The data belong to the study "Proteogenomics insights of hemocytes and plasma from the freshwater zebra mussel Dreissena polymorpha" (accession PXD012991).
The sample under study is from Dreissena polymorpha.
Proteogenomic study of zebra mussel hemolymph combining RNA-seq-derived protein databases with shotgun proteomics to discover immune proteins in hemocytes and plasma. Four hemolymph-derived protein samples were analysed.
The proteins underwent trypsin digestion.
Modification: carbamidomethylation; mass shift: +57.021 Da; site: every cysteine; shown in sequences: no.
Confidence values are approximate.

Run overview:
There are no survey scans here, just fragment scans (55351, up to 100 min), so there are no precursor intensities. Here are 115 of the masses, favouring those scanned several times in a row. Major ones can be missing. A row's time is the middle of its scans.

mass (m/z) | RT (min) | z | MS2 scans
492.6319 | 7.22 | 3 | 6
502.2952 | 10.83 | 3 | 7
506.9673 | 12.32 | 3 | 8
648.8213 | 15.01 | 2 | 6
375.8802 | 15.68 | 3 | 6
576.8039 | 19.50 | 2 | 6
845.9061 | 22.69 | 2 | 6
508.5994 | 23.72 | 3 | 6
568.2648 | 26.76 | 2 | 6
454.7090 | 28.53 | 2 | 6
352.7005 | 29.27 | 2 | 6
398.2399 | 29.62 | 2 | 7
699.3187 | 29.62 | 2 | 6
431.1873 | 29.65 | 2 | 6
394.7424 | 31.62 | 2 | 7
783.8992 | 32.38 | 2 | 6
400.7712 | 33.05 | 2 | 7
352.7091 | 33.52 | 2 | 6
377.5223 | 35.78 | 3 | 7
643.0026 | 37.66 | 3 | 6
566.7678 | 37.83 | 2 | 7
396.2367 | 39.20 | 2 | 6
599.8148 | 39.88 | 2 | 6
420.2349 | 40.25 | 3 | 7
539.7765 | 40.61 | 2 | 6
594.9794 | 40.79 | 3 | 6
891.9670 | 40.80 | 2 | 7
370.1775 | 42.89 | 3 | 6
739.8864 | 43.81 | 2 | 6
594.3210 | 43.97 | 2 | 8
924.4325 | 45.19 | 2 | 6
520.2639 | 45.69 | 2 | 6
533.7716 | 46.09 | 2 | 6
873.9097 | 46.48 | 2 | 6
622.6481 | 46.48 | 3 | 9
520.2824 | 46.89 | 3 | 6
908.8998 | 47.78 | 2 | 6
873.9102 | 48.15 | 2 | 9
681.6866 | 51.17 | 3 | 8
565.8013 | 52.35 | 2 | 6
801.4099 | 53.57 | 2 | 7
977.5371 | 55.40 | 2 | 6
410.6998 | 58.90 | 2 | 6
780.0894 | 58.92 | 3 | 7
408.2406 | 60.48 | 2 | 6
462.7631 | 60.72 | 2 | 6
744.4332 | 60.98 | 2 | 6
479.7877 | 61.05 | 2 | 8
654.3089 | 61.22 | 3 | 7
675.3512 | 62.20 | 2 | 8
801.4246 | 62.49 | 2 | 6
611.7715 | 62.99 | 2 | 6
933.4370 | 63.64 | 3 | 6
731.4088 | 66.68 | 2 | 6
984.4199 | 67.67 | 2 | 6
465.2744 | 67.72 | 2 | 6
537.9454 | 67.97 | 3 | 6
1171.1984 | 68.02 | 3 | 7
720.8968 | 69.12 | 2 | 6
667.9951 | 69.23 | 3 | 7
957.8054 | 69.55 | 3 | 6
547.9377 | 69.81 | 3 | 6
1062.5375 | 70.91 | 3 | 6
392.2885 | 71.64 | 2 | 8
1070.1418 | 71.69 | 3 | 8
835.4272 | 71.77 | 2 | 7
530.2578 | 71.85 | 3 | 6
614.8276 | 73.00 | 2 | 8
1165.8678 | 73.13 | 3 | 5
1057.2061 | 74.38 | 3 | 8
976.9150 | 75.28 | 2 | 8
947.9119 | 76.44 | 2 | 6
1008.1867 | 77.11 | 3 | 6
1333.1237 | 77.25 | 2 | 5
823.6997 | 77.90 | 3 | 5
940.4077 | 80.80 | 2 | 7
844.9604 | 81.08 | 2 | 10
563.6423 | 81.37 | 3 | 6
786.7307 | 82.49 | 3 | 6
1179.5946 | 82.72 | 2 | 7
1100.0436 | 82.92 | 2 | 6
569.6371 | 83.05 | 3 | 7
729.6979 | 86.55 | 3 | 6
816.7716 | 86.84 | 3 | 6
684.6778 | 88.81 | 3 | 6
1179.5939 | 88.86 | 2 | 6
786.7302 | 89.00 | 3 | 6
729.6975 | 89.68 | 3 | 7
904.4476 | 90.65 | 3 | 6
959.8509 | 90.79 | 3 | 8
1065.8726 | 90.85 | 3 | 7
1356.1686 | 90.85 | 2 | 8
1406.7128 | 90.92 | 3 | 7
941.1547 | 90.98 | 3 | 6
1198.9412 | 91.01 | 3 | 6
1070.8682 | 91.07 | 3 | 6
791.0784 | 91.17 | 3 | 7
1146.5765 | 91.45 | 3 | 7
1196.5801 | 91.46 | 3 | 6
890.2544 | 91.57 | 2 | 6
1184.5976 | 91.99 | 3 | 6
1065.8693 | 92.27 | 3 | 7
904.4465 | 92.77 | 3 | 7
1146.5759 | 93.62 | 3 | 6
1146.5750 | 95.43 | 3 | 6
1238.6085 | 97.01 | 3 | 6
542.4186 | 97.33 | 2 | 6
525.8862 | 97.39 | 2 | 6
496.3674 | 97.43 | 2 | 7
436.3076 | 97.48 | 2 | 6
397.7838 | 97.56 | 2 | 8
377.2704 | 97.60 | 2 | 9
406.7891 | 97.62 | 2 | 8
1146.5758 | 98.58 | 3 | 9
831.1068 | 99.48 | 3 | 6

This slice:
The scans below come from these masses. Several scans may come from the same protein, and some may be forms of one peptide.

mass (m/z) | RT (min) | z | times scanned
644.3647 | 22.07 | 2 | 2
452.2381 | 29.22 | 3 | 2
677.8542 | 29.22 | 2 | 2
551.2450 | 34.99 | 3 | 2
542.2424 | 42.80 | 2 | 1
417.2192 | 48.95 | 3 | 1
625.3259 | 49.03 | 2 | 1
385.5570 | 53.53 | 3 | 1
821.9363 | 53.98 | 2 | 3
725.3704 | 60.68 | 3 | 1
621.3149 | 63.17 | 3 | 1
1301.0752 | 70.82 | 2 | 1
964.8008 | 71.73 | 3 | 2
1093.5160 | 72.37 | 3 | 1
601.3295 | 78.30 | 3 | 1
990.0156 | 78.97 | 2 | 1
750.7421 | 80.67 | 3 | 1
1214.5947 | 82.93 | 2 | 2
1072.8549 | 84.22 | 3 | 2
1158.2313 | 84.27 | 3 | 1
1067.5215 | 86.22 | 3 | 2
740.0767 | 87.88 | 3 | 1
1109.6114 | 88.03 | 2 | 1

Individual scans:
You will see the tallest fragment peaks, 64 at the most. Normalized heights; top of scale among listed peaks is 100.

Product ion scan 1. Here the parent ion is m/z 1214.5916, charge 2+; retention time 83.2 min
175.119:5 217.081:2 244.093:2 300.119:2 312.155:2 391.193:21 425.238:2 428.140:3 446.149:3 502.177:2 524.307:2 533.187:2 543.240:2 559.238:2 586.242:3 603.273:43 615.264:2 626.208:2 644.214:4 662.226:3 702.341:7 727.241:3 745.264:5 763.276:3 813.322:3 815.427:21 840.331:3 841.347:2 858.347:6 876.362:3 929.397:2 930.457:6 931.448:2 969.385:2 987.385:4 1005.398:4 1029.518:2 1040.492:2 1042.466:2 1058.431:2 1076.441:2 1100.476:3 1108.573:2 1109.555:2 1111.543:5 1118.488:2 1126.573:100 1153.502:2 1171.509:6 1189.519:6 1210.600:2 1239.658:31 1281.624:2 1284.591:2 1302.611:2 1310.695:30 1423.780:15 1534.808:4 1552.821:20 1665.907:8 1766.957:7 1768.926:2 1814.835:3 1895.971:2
Candidate: GGESDSETIELALPVDLVPDSER
Match confidence: 99%
Annotation: y10 = 1126.573; y5 = 603.273; y11 = 1239.658; y12 = 1310.695; y3 = 391.193; y7 = 815.427; y14 = 1552.821; y13 = 1423.780; y15 = 1665.907; y6 = 702.341; y16 = 1766.957; b9-H2O = 858.347; y8 = 930.457; b12 = 1189.519; b12-H2O = 1171.509; y1 = 175.119; b8-H2O = 745.264; b10-H2O = 987.385; b7-H2O = 644.214; b10 = 1005.398; y14-H2O = 1534.808; y5-NH3 = 586.242; b9 = 876.362; b7 = 662.226; b11-H2O = 1100.476; b5 = 446.149; b8 = 763.276; b5-H2O = 428.140; LPVD internal = 425.238; b11 = 1118.488; PVDLV internal = 524.307; b3 = 244.093; y10-H2O = 1108.573; y9 = 1029.518; b13-H2O = 1284.591; PDS internal = 300.119; y10-NH3 = 1109.555; PVD internal = 312.155; b13 = 1302.611; ES internal = 217.081; b6 = 533.187

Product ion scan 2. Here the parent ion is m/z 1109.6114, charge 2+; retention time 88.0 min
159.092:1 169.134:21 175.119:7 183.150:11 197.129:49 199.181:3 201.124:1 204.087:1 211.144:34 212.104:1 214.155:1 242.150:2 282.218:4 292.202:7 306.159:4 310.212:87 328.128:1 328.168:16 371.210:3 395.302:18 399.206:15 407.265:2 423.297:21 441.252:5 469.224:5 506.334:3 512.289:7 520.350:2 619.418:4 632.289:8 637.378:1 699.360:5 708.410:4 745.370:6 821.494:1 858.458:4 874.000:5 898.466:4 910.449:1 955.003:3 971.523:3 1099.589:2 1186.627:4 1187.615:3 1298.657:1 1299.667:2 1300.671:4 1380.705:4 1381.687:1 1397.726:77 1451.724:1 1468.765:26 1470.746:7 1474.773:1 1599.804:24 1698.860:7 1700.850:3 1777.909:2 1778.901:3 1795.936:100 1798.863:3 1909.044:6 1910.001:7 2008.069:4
Candidate: IPVLPVMAPNSQLLLYYMR
Match confidence: 99%
Annotation: y15 = 1795.936; b3 = 310.212; y11 = 1397.726; PV internal = 197.129; b2 = 211.144; y12 = 1468.765; y13 = 1599.804; PV-CO internal = 169.134; b4 = 423.297; a4 = 395.302; PVM internal = 328.168; PVMA internal = 399.206; a2 = 183.150; y4 = 632.289; b3-H2O = 292.202; y1 = 175.119; y14 = 1698.860; y5 = 745.370; LPVM internal = 441.252; y11++ = 699.360; y3 = 469.224; y6 = 858.458; a3 = 282.218; y9 = 1186.627; y15++ = 898.466; y2 = 306.159; y17 = 2008.069; y10 = 1300.671; b6 = 619.418; y11-NH3 = 1380.705; y15-NH3 = 1778.901; PVLPV internal = 506.334; y16++ = 955.003; y15-H2O = 1777.909; PVLP internal = 407.265; y8 = 1099.589; QL internal = 242.150; b5 = 520.350; QL-CO internal = 214.155; b8 = 821.494; PVLPVM internal = 637.378; PN internal = 212.104; y12-NH3 = 1451.724

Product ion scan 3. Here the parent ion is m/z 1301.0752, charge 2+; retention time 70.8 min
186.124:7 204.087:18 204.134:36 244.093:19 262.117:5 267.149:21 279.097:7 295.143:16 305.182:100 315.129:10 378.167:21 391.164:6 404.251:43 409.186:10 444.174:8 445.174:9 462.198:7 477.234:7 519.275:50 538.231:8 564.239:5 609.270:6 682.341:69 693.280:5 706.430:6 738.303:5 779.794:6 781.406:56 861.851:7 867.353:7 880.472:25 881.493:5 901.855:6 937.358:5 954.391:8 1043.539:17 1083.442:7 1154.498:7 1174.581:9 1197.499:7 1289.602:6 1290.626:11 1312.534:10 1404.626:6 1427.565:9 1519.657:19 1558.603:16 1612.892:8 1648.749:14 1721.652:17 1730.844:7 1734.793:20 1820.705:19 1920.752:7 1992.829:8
Candidate: FFNEAEESKDDDMYVVYDVTGK
Match confidence: 99%
Annotation: y3 = 305.182; y6 = 682.341; y7 = 781.406; y5 = 519.275; y4 = 404.251; y2 = 204.134; y8 = 880.472; VYD internal = 378.167; a2 = 267.149; y15 = 1734.793; y13 = 1519.657; b15 = 1820.705; NE internal = 244.093; y9 = 1043.539; b14 = 1721.652; b2 = 295.143; b13 = 1558.603; NEA internal = 315.129; b3 = 409.186; b11 = 1312.534; b12 = 1427.565; y10 = 1174.581; b8 = 954.391; NEAE internal = 444.174; b4 = 538.231; VVYD internal = 477.234; FNEA internal = 462.198; b7 = 867.353; b10 = 1197.499; YD internal = 279.097; y2-H2O = 186.124; y11 = 1289.602; b15-H2O++ = 901.855; b13++ = 779.794; y12 = 1404.626; b5 = 609.270; FNE internal = 391.164; b8-NH3 = 937.358; FN internal = 262.117; b6 = 738.303

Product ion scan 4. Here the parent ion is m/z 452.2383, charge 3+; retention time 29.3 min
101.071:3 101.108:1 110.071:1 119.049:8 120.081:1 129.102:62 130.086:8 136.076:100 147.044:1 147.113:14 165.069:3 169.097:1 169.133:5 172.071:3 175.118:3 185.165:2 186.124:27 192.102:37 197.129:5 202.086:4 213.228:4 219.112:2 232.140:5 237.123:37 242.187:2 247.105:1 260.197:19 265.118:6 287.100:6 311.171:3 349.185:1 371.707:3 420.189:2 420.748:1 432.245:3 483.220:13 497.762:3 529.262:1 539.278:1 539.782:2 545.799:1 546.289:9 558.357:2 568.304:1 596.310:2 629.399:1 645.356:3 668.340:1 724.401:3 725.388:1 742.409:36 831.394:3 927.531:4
Candidate: YTYGKPVNGDLK
Match confidence: 99%
Annotation: immonium Y = 136.076; y1-H2O = 129.102; a2 = 237.123; y7 = 742.409; GK internal = 186.124; y2 = 260.197; y1 = 147.113; PVNGD internal = 483.220; y5 = 546.289; y1-NH3 = 130.086; b2 = 265.118; NGD internal = 287.100; PV-CO internal = 169.133; PV internal = 197.129; y9 = 927.531; y4 = 432.245; y7++ = 371.707; PVN internal = 311.171; y6 = 645.356; y7-H2O = 724.401; NG internal = 172.071; y2-H2O = 242.187; YGK internal = 349.185; y7-NH3 = 725.388; immonium K = 101.108; b2-H2O = 247.105; y10++ = 545.799; y5-NH3 = 529.262

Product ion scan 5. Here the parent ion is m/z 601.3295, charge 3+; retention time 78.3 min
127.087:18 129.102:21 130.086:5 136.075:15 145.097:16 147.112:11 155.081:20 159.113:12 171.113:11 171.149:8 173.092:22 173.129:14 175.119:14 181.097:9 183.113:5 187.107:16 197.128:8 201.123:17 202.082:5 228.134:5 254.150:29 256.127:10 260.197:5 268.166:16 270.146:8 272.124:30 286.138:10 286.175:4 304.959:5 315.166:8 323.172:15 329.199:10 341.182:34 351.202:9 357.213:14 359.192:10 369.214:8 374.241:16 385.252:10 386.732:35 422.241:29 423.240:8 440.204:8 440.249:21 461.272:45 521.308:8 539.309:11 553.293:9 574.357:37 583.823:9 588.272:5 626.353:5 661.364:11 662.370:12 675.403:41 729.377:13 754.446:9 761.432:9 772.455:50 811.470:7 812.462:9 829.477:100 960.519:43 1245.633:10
Candidate: ATVSVVGDIMGPTLSNLK
Match confidence: 99%
Annotation: y8 = 829.477; y7 = 772.455; y4 = 461.272; y9 = 960.519; y6 = 675.403; y5 = 574.357; y7++ = 386.732; b4-H2O = 341.182; VGD internal = 272.124; b3-H2O = 254.150; b2 = 173.092; b5-H2O = 440.249; y1-H2O = 129.102; b2-H2O = 155.081; TV internal = 201.123; VS internal = 187.107; y3 = 374.241; a2 = 145.097; VSV-H2O internal = 268.166; TV-CO internal = 173.129; y3-NH3 = 357.213; b8 = 729.377; VS-CO internal = 159.113; y1 = 147.112; GDI internal = 286.138; GPT internal = 256.127; y6-H2O++ = 329.199; b4 = 359.192; y7-H2O = 754.446; LSN internal = 315.166; GPTL internal = 369.214; y8-H2O = 811.470; y2 = 260.197; SN internal = 202.082; NL internal = 228.134; PTLSNL internal = 626.353; TV-H2O internal = 183.113; y1-NH3 = 130.086; VSV internal = 286.175

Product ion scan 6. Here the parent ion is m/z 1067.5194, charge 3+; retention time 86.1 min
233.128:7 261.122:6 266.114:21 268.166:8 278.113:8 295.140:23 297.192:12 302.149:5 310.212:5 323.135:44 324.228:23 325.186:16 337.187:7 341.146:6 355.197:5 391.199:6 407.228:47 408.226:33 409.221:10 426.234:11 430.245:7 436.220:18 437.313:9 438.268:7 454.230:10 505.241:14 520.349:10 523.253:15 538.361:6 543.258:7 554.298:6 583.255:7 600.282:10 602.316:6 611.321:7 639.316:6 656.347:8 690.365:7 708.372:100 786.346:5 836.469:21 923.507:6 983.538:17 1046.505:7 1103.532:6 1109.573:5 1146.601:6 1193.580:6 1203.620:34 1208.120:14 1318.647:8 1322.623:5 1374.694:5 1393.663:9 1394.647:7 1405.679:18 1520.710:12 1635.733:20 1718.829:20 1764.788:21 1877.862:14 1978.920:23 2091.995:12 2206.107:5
Candidate: EGPGLSMNPLLLTLEDDSDGYFKPGFPYK
Match confidence: 99%
Annotation: y6 = 708.372; y3 = 407.228; b4-H2O = 323.135; y10 = 1203.620; y17 = 1978.920; PLL internal = 324.228; b3-H2O = 266.114; y15 = 1764.788; y7 = 836.469; y14 = 1635.733; b5-H2O = 436.220; y12 = 1405.679; y8 = 983.538; NPL internal = 325.186; b6-H2O = 523.253; y21++ = 1208.120; y16 = 1877.862; y13 = 1520.710; y18 = 2091.995; a5 = 426.234; PGLSMN internal = 600.282; b5 = 454.230; PLLL internal = 437.313; y11 = 1318.647; PGL internal = 268.166; y5 = 611.321; FKPG internal = 430.245; y18++ = 1046.505; PY-CO internal = 233.128; PY internal = 261.122; PLLLT internal = 538.361; y9 = 1146.601; b4 = 341.146; y10++ = 602.316; y4 = 554.298; b11 = 1109.573; b8 = 786.346; PGLS internal = 355.197; PGF internal = 302.149

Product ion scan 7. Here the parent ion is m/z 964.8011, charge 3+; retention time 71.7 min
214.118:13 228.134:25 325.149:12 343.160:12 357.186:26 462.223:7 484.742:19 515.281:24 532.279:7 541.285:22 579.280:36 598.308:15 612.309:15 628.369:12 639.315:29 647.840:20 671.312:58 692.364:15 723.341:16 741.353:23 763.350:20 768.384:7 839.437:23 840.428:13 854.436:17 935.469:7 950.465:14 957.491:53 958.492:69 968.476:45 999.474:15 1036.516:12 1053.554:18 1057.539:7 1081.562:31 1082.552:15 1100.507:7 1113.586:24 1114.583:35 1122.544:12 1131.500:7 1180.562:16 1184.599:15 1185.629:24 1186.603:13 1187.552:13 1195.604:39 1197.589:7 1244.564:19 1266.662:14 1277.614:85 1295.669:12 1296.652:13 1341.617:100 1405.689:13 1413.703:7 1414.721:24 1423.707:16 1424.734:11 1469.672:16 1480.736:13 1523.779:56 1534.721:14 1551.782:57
Candidate: EARPGTELNLNVEGAPGSTCFIGM(ox)LDK
Match confidence: 99%
Annotation: y12 = 1341.617; y12-CH4SO = 1277.614; y12++ = 671.312; b15 = 1551.782; a15 = 1523.779; b9 = 968.476; b11 = 1195.604; y5 = 579.280; b10 = 1081.562; y12-CH4SO++ = 639.315; b3 = 357.186; LN internal = 228.134; y5-CH4SO = 515.281; b7 = 741.353; y7 = 839.437; b10++ = 541.285; b12++ = 647.840; b9++ = 484.742; y11 = 1244.564; b8 = 854.436; b13 = 1423.707; y14 = 1469.672; y11-CH4SO = 1180.562; b7-H2O = 723.341; b11++ = 598.308; b6 = 612.309; y6 = 692.364; y15-CH4SO = 1534.721; b9-H2O = 950.465; y10 = 1187.552; NV internal = 214.118; b14 = 1480.736; y9-CH4SO = 1036.516; y6-CH4SO = 628.369; NVE internal = 343.160; NVE-H2O internal = 325.149; y9 = 1100.507; y8-CH4SO = 935.469; b10-H2O++ = 532.279

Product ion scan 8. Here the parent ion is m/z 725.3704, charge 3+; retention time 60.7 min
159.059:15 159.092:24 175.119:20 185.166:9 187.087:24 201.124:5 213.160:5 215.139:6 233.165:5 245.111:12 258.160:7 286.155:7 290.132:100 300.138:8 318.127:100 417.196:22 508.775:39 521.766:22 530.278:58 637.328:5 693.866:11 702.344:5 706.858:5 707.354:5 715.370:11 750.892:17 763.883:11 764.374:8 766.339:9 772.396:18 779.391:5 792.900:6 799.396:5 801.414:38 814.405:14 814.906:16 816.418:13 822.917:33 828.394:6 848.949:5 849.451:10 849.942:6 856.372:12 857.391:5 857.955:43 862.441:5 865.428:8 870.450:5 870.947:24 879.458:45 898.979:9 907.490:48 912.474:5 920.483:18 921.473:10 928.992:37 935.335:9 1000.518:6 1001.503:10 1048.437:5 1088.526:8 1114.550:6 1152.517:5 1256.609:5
Candidate: MWVLTNGVVDSRPCVK(carb)NR
Match confidence: 80%
Annotation: b2 = 318.127; a2 = 290.132; b4 = 530.278; y15++ = 879.458; y16++ = 928.992; y14++ = 822.917; immonium W = 159.092; y15-NH3++ = 870.947; b3 = 417.196; y8-NH3++ = 521.766; y1 = 175.119; y13++ = 772.396; y16-NH3++ = 920.483; y14-NH3++ isotope = 814.906; y14-NH3++ = 814.405; y6 = 816.418; y13-NH3++ = 763.883; y12++ = 715.370; VL-CO internal = 185.166; WV-CO internal = 258.160; WV internal = 286.155; LT internal = 215.139; VL internal = 213.160; y6-NH3 = 799.396; y10-NH3 = 1256.609; y12-NH3++ isotope = 707.354; y12-NH3++ = 706.858; y10++ = 637.328; y15-H2O++ = 870.450

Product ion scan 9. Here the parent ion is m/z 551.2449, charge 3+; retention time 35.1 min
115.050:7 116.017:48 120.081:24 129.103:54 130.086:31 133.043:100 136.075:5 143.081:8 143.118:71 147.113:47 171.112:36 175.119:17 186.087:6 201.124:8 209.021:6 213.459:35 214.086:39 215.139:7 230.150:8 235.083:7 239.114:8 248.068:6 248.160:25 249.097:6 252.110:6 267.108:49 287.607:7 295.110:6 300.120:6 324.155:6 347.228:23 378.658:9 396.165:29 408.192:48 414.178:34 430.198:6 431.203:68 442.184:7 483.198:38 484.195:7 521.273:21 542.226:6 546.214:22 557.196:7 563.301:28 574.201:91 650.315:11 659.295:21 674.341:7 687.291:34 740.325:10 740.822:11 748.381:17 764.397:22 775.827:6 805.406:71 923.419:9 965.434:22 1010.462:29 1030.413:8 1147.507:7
Candidate: HEFCLCGGQSETVK
Match confidence: 98%
Annotation: immonium C(cam) = 133.043; b4 = 574.201; y8 = 805.406; y1-H2O = 129.103; b2 = 267.108; y1 = 147.113; b3 = 414.178; b5 = 687.291; y1-NH3 = 130.086; b3-H2O = 396.165; y5 = 563.301; immonium F = 120.081; y3 = 347.228; a4 = 546.214; y9 = 965.434; a5 = 659.295; y7 = 748.381; a2 = 239.114; b4++ = 287.607; b2-H2O = 249.097

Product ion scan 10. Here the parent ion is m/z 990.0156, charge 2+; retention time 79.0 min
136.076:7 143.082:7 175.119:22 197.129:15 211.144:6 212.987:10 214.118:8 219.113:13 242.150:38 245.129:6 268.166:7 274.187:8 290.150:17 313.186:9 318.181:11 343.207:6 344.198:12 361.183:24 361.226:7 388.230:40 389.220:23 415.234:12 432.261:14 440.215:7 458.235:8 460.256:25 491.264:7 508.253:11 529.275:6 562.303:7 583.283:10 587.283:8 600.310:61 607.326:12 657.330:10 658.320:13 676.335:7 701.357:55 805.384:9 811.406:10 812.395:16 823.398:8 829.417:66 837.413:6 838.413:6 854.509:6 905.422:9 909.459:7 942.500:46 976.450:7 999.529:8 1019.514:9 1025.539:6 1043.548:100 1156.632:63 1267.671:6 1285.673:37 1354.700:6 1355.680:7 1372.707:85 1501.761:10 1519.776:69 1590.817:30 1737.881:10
Candidate: AAVFAFSEITIQTPDNVR
Match confidence: 99%
Annotation: y9 = 1043.548; y12 = 1372.707; y13 = 1519.776; y7 = 829.417; y10 = 1156.632; y5 = 600.310; y6 = 701.357; y8 = 942.500; y3 = 388.230; b3 = 242.150; y11 = 1285.673; y14 = 1590.817; b5 = 460.256; b4 = 389.220; y1 = 175.119; y7-NH3 = 812.395; a5 = 432.261; FA internal = 219.113; b6 = 607.326; AVF internal = 318.181; y15 = 1737.881; y5-NH3 = 583.283; y7-H2O = 811.406; y13-H2O = 1501.761; b8-H2O = 805.384; b10-H2O = 1019.514; b8 = 823.398; y2 = 274.187; NV internal = 214.118; a4 = 361.226; y12-NH3 = 1355.680; b2 = 143.082; y11-H2O = 1267.671; y12-H2O = 1354.700; y9-H2O = 1025.539

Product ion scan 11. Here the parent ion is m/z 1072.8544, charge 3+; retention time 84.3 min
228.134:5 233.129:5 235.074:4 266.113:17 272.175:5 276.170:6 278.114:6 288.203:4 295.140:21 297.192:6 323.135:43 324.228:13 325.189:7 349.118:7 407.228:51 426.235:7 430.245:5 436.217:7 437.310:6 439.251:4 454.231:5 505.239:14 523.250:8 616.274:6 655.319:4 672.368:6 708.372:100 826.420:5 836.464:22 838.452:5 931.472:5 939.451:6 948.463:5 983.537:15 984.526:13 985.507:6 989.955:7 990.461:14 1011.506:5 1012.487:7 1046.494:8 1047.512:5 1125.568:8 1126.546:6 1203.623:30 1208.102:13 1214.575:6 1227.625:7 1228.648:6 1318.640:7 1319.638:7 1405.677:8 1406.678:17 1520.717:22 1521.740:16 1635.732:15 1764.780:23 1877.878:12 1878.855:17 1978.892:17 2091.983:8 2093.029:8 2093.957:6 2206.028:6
Relative to scan 6, the neutral mass is about 16.01 Da heavier. Shared peaks include that scan's y13, y14, y15, y16, y17, y18, y18++ and y21++. Moved by the same mass: scan 6's b11 to 1125.568.
Candidate: EGPGLSM(ox)NPLLLTLEDDSDGYFKPGFPYK
Match confidence: 99%
Annotation: y6 = 708.372; y3 = 407.228; b4-H2O = 323.135; y10 = 1203.623; y15 = 1764.780; y13 = 1520.717; y7 = 836.464; b3-H2O = 266.113; y17 = 1978.892; y14 = 1635.732; y8 = 983.537; y17++ isotope = 990.461; PLL internal = 324.228; y21++ = 1208.102; y16 = 1877.878; b11 = 1125.568; y18++ = 1046.494; b6-H2O = 523.250; y18 = 2091.983; y12 = 1405.677; NPL internal = 325.189; SM(ox)N internal = 349.118; y11 isotope = 1319.638; y17++ = 989.955; b10 = 1012.487; y11 = 1318.640; a5 = 426.235; b5-H2O = 436.217; PLLL internal = 437.310; FK internal = 276.170; PGLSM(ox)N internal = 616.274; y16++ = 939.451; FKPG internal = 430.245; b5 = 454.231; SM(ox) internal = 235.074

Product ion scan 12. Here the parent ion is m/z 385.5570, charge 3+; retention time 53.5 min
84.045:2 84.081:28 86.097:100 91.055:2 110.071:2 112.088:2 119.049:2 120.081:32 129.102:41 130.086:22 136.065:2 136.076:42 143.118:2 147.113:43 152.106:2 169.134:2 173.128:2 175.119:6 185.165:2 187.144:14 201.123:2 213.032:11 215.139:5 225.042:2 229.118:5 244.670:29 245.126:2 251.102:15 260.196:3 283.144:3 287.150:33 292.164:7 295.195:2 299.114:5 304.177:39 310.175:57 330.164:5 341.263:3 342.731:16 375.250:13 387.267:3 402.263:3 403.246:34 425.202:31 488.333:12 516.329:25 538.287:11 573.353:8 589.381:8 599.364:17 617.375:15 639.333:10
Candidate: FRVLTIDYK
Match confidence: 99%
Annotation: immonium L/I = 86.097; y2 = 310.175; y1 = 147.113; immonium Y = 136.076; y1-H2O = 129.102; b2 = 304.177; b3 = 403.246; b2-NH3 = 287.150; immonium F = 120.081; y3 = 425.202; immonium K-NH3 = 84.081; b4 = 516.329; y1-NH3 = 130.086; b5-H2O = 599.364; b5 = 617.375; LT-CO internal = 187.144; a3 = 375.250; a4 = 488.333; y4 = 538.287; y5 = 639.333; a5 = 589.381; y2-H2O = 292.164; LT internal = 215.139; TID internal = 330.164; ID internal = 229.118; ID-CO internal = 201.123; immonium R-NH3 = 112.088

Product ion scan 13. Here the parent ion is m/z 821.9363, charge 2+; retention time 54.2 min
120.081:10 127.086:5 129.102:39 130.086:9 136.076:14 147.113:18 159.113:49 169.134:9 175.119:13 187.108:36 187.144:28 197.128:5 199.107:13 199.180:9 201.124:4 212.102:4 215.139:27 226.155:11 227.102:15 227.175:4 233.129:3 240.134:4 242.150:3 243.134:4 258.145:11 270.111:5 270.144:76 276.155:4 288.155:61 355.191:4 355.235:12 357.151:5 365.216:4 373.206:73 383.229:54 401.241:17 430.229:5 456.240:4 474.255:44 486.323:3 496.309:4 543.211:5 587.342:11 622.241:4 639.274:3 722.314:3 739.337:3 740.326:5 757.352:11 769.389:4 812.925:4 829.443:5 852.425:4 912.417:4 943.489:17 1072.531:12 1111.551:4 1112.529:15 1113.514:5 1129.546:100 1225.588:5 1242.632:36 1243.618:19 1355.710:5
Candidate: SVTLLGENNQITPEK
Match confidence: 99%
Annotation: y10 = 1129.546; b3-H2O = 270.144; y3 = 373.206; b3 = 288.155; b4-H2O = 383.229; a2 = 159.113; y4 = 474.255; y1-H2O = 129.102; y11 = 1242.632; b2 = 187.108; TL-CO internal = 187.144; TL internal = 215.139; y1 = 147.113; y8 = 943.489; b4 = 401.241; PE internal = 227.102; y10-NH3 = 1112.529; TP internal = 199.107; y9 = 1072.531; y2-H2O = 258.145; y5 = 587.342; y1-NH3 = 130.086; LL-CO internal = 199.180; TL-H2O internal = 197.128; y7 = 829.443; y11-NH3 = 1225.588; NNQ internal = 357.151; y12 = 1355.710; y4-H2O = 456.240; LL internal = 227.175; y10-H2O = 1111.551; y2 = 276.155; parent-H2O++ = 812.925; b5-H2O = 496.309; VT internal = 201.124; QI internal = 242.150

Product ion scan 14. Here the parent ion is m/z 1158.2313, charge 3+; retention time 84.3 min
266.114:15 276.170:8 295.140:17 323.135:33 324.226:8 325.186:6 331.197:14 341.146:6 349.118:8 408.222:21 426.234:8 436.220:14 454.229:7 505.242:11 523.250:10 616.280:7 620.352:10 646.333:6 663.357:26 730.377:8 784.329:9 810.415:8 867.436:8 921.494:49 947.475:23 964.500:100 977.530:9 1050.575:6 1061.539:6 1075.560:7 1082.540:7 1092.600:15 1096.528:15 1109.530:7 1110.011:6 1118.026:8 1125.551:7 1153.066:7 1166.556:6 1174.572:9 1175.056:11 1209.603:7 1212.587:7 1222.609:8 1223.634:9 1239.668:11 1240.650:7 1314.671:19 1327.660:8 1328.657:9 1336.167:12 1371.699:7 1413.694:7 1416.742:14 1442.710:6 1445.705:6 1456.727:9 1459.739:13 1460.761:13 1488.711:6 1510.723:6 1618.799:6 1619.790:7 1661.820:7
Candidate: EGPGLSM(ox)NPLLLTLEDDSDGYFKPGFPYK(carb)GR
Match confidence: 40%
Annotation: y8 = 964.500; b4-H2O = 323.135; y5 = 663.357; y8-NH3 = 947.475; y9 = 1092.600; b3-H2O = 266.114; b5-H2O = 436.220; y12 = 1459.739; y23++ = 1336.167; y10 = 1239.668; b6-H2O = 523.250; y20++ = 1174.572; b8-H2O = 784.329; a5 = 426.234; PLL internal = 324.226; FK internal = 276.170; y6 = 810.415; SM(ox)N internal = 349.118; y19++ = 1118.026; y21-NH3++ = 1222.609; y12++ = 730.377; y7 = 867.436; y23-NH3++ = 1327.660; b5 = 454.229; PGLSM(ox)N internal = 616.280; y9-NH3 = 1075.560; b11 = 1125.551; y14 = 1661.820; y19-NH3++ = 1109.530; y5-NH3 = 646.333; b4 = 341.146; b27-NH3++ = 1445.705; NPL internal = 325.186; y12-NH3 = 1442.710

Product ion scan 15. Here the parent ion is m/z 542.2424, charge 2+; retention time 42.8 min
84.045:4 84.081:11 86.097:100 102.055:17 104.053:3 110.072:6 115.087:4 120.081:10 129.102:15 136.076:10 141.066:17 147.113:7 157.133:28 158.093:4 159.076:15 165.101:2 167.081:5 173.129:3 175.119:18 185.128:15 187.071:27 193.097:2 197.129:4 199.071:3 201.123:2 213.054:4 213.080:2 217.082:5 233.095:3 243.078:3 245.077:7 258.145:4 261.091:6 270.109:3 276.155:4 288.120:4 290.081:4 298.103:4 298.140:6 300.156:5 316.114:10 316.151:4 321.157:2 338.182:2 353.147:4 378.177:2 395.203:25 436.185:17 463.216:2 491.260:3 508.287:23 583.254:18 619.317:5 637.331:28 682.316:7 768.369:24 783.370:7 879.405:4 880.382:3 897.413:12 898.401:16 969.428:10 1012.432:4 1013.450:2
Candidate: ADEM(ox)ELGFR
Match confidence: 95%
Annotation: immonium L/I = 86.097; b2 = 187.071; y6 = 768.369; y1 = 175.119; immonium E = 102.055; a2 = 159.076; y7 = 897.413; b3 = 316.114; immonium F = 120.081; immonium E-H2O = 84.045; a3 = 288.120; y8 = 1012.432; y1-NH3 = 158.093; b3-H2O = 298.103; y7-H2O = 879.405; immonium M = 104.053; y7-NH3 = 880.382
Apparently also in the isolation window: IADTVFCEK (2+), giving y1 = 147.113; b2 = 185.128; y2 = 276.155; b3 = 300.156; y3 = 436.185; y4 = 583.254; y6 = 783.370; y7 = 898.401; y8 = 969.428

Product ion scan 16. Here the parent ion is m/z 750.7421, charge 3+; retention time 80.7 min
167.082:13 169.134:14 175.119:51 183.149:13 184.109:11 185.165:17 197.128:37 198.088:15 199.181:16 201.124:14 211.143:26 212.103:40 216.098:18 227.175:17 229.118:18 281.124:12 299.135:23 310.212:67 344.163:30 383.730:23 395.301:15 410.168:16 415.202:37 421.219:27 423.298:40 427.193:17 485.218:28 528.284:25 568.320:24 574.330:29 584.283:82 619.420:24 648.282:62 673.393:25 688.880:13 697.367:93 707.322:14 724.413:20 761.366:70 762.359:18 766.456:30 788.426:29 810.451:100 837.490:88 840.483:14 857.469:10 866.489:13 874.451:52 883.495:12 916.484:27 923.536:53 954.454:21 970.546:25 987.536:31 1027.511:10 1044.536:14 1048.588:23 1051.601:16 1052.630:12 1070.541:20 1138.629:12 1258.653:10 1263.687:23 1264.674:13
Compared with scan 2, the neutral mass is about 32.00 Da heavier. Shared peaks include scan 2's b2, b3, b4, b6 and y1.
Candidate: IPVLPVM(ox)APNSQLLLYYM(ox)R
Match confidence: 98%
Annotation: y6-CH4SO = 810.451; y5-CH4SO = 697.367; b8 = 837.490; y4-CH4SO = 584.283; y5 = 761.366; b3 = 310.212; y4 = 648.282; y7-CH4SO = 923.536; y6 = 874.451; y1 = 175.119; b4 = 423.298; PVM(ox)A internal = 415.202; y7 = 987.536; b7 = 766.456; PVM(ox) internal = 344.163; y3 = 485.218; y3-CH4SO = 421.219; b2 = 211.143; b6 = 619.420; PNS internal = 299.135; b10 = 1048.588; b12 = 1263.687; PNSQ internal = 427.193; y8-CH4SO = 1051.601; a4 = 395.301; a2 = 183.149; y9-CH4SO = 1138.629; PNS-H2O internal = 281.124

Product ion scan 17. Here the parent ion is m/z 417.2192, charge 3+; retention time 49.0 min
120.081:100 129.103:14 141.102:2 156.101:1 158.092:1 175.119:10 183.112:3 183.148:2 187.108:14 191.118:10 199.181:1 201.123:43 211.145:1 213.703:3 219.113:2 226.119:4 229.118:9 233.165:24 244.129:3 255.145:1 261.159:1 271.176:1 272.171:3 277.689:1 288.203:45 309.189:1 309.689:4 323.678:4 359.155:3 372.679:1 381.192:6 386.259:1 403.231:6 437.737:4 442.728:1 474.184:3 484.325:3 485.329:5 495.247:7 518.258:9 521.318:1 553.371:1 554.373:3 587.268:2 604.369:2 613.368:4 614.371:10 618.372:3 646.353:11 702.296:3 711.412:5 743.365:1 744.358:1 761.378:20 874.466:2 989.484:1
Candidate: FIDIDKDDLR
Match confidence: 99%
Annotation: immonium F = 120.081; y2 = 288.203; ID-CO internal = 201.123; a2 = 233.165; y6 = 761.378; y5 = 646.353; y1 = 175.119; y4 = 518.258; ID internal = 229.118; y8++ = 495.247; y6++ = 381.192; y3 = 403.231; y7++ = 437.737; y5++ = 323.678; DK internal = 244.129; DKD internal = 359.155; DKDD internal = 474.184; y7 = 874.466; y6-NH3++ = 372.679; b2 = 261.159; y2-NH3 = 271.176; y6-H2O = 743.365; y1-NH3 = 158.092; y6-NH3 = 744.358; y8 = 989.484

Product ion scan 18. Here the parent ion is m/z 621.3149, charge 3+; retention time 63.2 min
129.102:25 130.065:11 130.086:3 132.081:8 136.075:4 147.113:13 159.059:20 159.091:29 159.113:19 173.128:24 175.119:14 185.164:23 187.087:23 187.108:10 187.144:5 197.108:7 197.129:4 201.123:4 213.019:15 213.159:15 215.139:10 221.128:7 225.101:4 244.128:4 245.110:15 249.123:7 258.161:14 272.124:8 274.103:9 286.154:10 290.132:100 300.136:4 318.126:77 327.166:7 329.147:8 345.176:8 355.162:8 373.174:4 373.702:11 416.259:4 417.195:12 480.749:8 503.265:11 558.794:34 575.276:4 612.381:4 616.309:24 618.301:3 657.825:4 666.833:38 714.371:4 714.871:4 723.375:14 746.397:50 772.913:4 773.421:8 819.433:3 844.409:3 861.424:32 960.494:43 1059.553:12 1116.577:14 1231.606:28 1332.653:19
Candidate: MWVLTN(deam)GVVDSRPCVK
Match confidence: 99%
Annotation: a2 = 290.132; b2 = 318.126; y6 = 746.397; y8 = 960.494; y12++ = 666.833; y10++ = 558.794; y7 = 861.424; immonium W = 159.091; y11 = 1231.606; y1-H2O = 129.102; y11++ = 616.309; VL-CO internal = 185.164; y12 = 1332.653; VL internal = 213.159; y10 = 1116.577; y13++ = 723.375; WV-CO internal = 258.161; y1 = 147.113; b3 = 417.195; y9 = 1059.553; y4 = 503.265; y6++ = 373.702; LT internal = 215.139; WV internal = 286.154; TN(deam)G internal = 274.103; y8++ = 480.749; N(deam)GV internal = 272.124; y14++ isotope = 773.421; LT-CO internal = 187.144; LT-H2O internal = 197.129; y14++ = 772.913; TN(deam)GV internal = 373.174; y13-H2O++ isotope = 714.871; y13-H2O++ = 714.371; y12-H2O++ = 657.825; y1-NH3 = 130.086

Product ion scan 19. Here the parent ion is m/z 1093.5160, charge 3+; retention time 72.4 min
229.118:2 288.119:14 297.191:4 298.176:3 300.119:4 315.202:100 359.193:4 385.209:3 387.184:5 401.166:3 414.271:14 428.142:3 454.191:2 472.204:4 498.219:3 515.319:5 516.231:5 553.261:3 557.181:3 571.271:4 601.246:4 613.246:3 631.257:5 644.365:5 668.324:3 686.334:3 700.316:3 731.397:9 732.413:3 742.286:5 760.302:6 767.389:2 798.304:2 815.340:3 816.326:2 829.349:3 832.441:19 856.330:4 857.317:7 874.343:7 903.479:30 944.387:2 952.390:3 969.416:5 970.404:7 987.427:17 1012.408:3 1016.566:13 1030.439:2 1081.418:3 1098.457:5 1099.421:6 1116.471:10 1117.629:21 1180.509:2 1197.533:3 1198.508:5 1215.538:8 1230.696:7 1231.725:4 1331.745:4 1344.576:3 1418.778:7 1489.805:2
Candidate: unidentified

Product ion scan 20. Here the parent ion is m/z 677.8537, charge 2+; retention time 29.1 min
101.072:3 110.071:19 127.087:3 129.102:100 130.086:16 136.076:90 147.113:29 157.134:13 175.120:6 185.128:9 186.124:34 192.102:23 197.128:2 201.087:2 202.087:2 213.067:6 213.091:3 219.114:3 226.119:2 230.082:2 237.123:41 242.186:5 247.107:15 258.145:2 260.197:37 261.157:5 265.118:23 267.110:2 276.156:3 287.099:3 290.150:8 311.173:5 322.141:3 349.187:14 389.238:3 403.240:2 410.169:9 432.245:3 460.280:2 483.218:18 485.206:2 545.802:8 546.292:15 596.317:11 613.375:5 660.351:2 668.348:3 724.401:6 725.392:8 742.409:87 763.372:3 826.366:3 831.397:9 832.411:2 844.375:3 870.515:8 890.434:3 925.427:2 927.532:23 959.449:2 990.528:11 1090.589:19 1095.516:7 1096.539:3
The same neutral mass as scan 4, in a different charge state and at about the same time. The peaks in common include that scan's b2, y1, y2, y4, y5, y7, y9 and y10++.
Candidate: YTYGKPVNGDLK
Match confidence: 99%
Annotation: y1-H2O = 129.102; immonium Y = 136.076; y7 = 742.409; a2 = 237.123; y2 = 260.197; GK internal = 186.124; y1 = 147.113; b2 = 265.118; y9 = 927.532; y10 = 1090.589; PVNGD internal = 483.218; y1-NH3 = 130.086; y5 = 546.292; b2-H2O = 247.107; YGK internal = 349.187; y11++ = 596.317; b3-H2O = 410.169; y10++ = 545.802; y8 = 870.515; y7-NH3 = 725.392; b10 = 1095.516; y7-H2O = 724.401; PVN internal = 311.173; y2-H2O = 242.186; TYG internal = 322.141; y4 = 432.245; NGD internal = 287.099; PV internal = 197.128; b4 = 485.206

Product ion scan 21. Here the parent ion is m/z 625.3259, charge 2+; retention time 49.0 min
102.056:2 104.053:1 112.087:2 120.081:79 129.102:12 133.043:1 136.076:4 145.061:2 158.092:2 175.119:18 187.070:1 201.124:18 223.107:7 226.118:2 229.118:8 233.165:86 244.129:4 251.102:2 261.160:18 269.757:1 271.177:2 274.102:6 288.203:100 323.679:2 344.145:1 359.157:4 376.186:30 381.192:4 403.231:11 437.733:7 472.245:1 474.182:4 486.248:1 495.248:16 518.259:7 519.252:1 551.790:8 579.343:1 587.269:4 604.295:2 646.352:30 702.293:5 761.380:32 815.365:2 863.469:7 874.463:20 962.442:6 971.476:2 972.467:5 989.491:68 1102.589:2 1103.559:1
The same neutral mass as scan 17, at another charge and at about the same time. Shared peaks include that scan's y5, y5++, y6, y6++, y7, y7++, y8 and y8++.
Candidate: FIDIDKDDLR
Match confidence: 99%
Annotation: y2 = 288.203; a2 = 233.165; immonium F = 120.081; y8 = 989.491; y6 = 761.380; y5 = 646.352; b3 = 376.186; y7 = 874.463; y1 = 175.119; b2 = 261.160; ID-CO internal = 201.124; y8++ = 495.248; y3 = 403.231; ID internal = 229.118; y9++ = 551.790; y4 = 518.259; y7++ = 437.733; b8 = 962.442; y8-NH3 = 972.467; y6++ = 381.192; DK internal = 244.129; DKD internal = 359.157; DKDD internal = 474.182; y8-H2O = 971.476; y1-NH3 = 158.092; y5++ = 323.679; y2-NH3 = 271.177; immonium R-NH3 = 112.087; b5 = 604.295; y8-H2O++ = 486.248; DID internal = 344.145

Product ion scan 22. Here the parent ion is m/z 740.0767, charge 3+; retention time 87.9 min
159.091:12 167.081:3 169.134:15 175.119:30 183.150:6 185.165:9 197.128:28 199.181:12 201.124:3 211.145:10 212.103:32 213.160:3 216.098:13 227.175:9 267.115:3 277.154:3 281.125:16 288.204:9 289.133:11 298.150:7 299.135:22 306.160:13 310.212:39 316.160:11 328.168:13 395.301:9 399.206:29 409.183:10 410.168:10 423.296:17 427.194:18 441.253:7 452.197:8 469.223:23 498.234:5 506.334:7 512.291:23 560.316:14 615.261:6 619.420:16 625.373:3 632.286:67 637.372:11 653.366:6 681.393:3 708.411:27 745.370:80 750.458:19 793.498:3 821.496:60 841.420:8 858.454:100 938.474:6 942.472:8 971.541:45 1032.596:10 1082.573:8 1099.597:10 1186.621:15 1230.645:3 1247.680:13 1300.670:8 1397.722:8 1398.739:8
Same neutral mass as scan 2, at another charge and at about the same time. Recurring here: scan 2's y3, y4, y5, y6, y8, y9, y10 and y11.
Candidate: IPVLPVMAPNSQLLLYYMR
Match confidence: 99%
Annotation: y6 = 858.454; y5 = 745.370; y4 = 632.286; b8 = 821.496; y7 = 971.541; b3 = 310.212; PN internal = 212.103; y1 = 175.119; PVMA internal = 399.206; PV internal = 197.128; y3 = 469.223; PNS internal = 299.135; b7 = 750.458; PNSQ internal = 427.194; b4 = 423.296; PNS-H2O internal = 281.125; b6 = 619.420; y9 = 1186.621; PV-CO internal = 169.134; PVM internal = 328.168; b12 = 1247.680; SQ internal = 216.098; y2 = 306.160; LL-CO internal = 199.181; y2-NH3 = 289.133; PVLPVM internal = 637.372; y8 = 1099.597; b10 = 1032.596; b2 = 211.145; VL-CO internal = 185.165; a4 = 395.301; LL internal = 227.175; y8-NH3 = 1082.573; y6-NH3 = 841.420; y10 = 1300.670; y3-NH3 = 452.197; y11 = 1397.722; LPVM internal = 441.253; PVLPV internal = 506.334; y4-NH3 = 615.261; PNSQLL internal = 653.366; a2 = 183.150; LY internal = 277.154; a8 = 793.498; VL internal = 213.160; b12-NH3 = 1230.645

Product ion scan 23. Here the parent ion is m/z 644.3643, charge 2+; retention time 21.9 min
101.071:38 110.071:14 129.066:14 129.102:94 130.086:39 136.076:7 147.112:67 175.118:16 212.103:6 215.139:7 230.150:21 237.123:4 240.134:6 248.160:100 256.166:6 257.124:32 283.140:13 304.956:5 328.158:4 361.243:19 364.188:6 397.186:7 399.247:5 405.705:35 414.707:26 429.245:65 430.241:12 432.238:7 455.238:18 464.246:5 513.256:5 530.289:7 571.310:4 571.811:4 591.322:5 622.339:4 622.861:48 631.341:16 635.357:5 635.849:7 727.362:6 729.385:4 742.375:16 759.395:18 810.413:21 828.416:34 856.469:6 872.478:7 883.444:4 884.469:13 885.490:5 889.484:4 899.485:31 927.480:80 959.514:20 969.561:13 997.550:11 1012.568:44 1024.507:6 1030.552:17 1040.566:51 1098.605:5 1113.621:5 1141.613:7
Candidate: K(carb)ARPCATVITK
Match confidence: 90%
Annotation: y2 = 248.160; y1-H2O = 129.102; b8 = 927.480; y1 = 147.112; b9 = 1040.566; a9 = 1012.568; y1-NH3 = 130.086; b7-H2O++ = 405.705; b7 = 828.416; a8 = 899.485; b7++ = 414.707; y2-H2O = 230.150; b7-H2O = 810.413; y3 = 361.243; b8-H2O++ = 455.238; IT internal = 215.139; b10 = 1141.613; parent-NH3++ = 635.849; b6++ = 364.188; b6 = 727.362; b3 = 399.247; parent-H2O++ = 635.357; b8++ = 464.246; a10 = 1113.621; y10-H2O = 1098.605; y8 = 889.484; b10++ isotope = 571.811; b10++ = 571.310

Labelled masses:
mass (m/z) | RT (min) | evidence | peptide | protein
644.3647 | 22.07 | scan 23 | K(carb)ARPCATVITK | Alpha-2-macroglobulin (A0A9D4K7I7)
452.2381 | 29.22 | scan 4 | YTYGKPVNGDLK | Alpha-2-macroglobulin (A0A9D4K7I7)
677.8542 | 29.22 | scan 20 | YTYGKPVNGDLK | Alpha-2-macroglobulin (A0A9D4K7I7)
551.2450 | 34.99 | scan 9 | HEFCLCGGQSETVK | Alpha-2-macroglobulin (A0A9D4K7I7)
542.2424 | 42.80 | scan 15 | ADEM(ox)ELGFR | Alpha-2-macroglobulin (A0A9D4K7I7)
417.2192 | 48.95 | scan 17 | FIDIDKDDLR | Alpha-2-macroglobulin (A0A9D4K7I7)
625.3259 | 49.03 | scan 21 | FIDIDKDDLR | Alpha-2-macroglobulin (A0A9D4K7I7)
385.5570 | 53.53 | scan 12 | FRVLTIDYK | Alpha-2-macroglobulin (A0A9D4K7I7)
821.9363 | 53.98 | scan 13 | SVTLLGENNQITPEK | Alpha-2-macroglobulin (A0A9D4K7I7)
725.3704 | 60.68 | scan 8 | MWVLTNGVVDSRPCVK(carb)NR (uncertain) | Alpha-2-macroglobulin (A0A9D4K7I7), if the peptide is right
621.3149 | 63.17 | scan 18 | MWVLTN(deam)GVVDSRPCVK | Alpha-2-macroglobulin (A0A9D4K7I7)
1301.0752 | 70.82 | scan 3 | FFNEAEESKDDDMYVVYDVTGK | Alpha-2-macroglobulin (A0A9D4K7I7)
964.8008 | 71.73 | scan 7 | EARPGTELNLNVEGAPGSTCFIGM(ox)LDK | Alpha-2-macroglobulin (A0A9D4K7I7)
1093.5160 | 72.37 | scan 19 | unlabelled | -
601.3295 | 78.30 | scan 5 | ATVSVVGDIMGPTLSNLK | Alpha-2-macroglobulin (A0A9D4K7I7)
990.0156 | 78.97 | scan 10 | AAVFAFSEITIQTPDNVR | Alpha-2-macroglobulin (A0A9D4K7I7)
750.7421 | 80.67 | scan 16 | IPVLPVM(ox)APNSQLLLYYM(ox)R | Alpha-2-macroglobulin (A0A9D4K7I7)
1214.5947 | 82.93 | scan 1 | GGESDSETIELALPVDLVPDSER | Alpha-2-macroglobulin (A0A9D4K7I7)
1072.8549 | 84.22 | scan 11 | EGPGLSM(ox)NPLLLTLEDDSDGYFKPGFPYK | Alpha-2-macroglobulin (A0A9D4K7I7)
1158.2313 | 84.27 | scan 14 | EGPGLSM(ox)NPLLLTLEDDSDGYFKPGFPYK(carb)GR (only a guess) | Alpha-2-macroglobulin (A0A9D4K7I7), if the peptide is right
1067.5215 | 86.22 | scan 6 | EGPGLSMNPLLLTLEDDSDGYFKPGFPYK | Alpha-2-macroglobulin (A0A9D4K7I7)
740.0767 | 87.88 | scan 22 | IPVLPVMAPNSQLLLYYMR | Alpha-2-macroglobulin (A0A9D4K7I7)
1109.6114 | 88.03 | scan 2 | IPVLPVMAPNSQLLLYYMR | Alpha-2-macroglobulin (A0A9D4K7I7)

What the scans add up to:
- Scans 1, 2, 3, 4, 5, 6, 7, 9, 10, 11, 12, 13, 15, 16, 17, 18, 20, 21, 22 and 23: 15 peptides of Alpha-2-macroglobulin (DPMN_107739, A0A9D4K7I7). These scans cover residues 165-173, 176-193, 272-283, 306-316, 327-335, 363-391, 662-680, 710-751, 779-800, 811-826, 988-1001, 1068-1108 and 1201-1210 of its 1786 residues. Scans 8 and 14 may belong here too.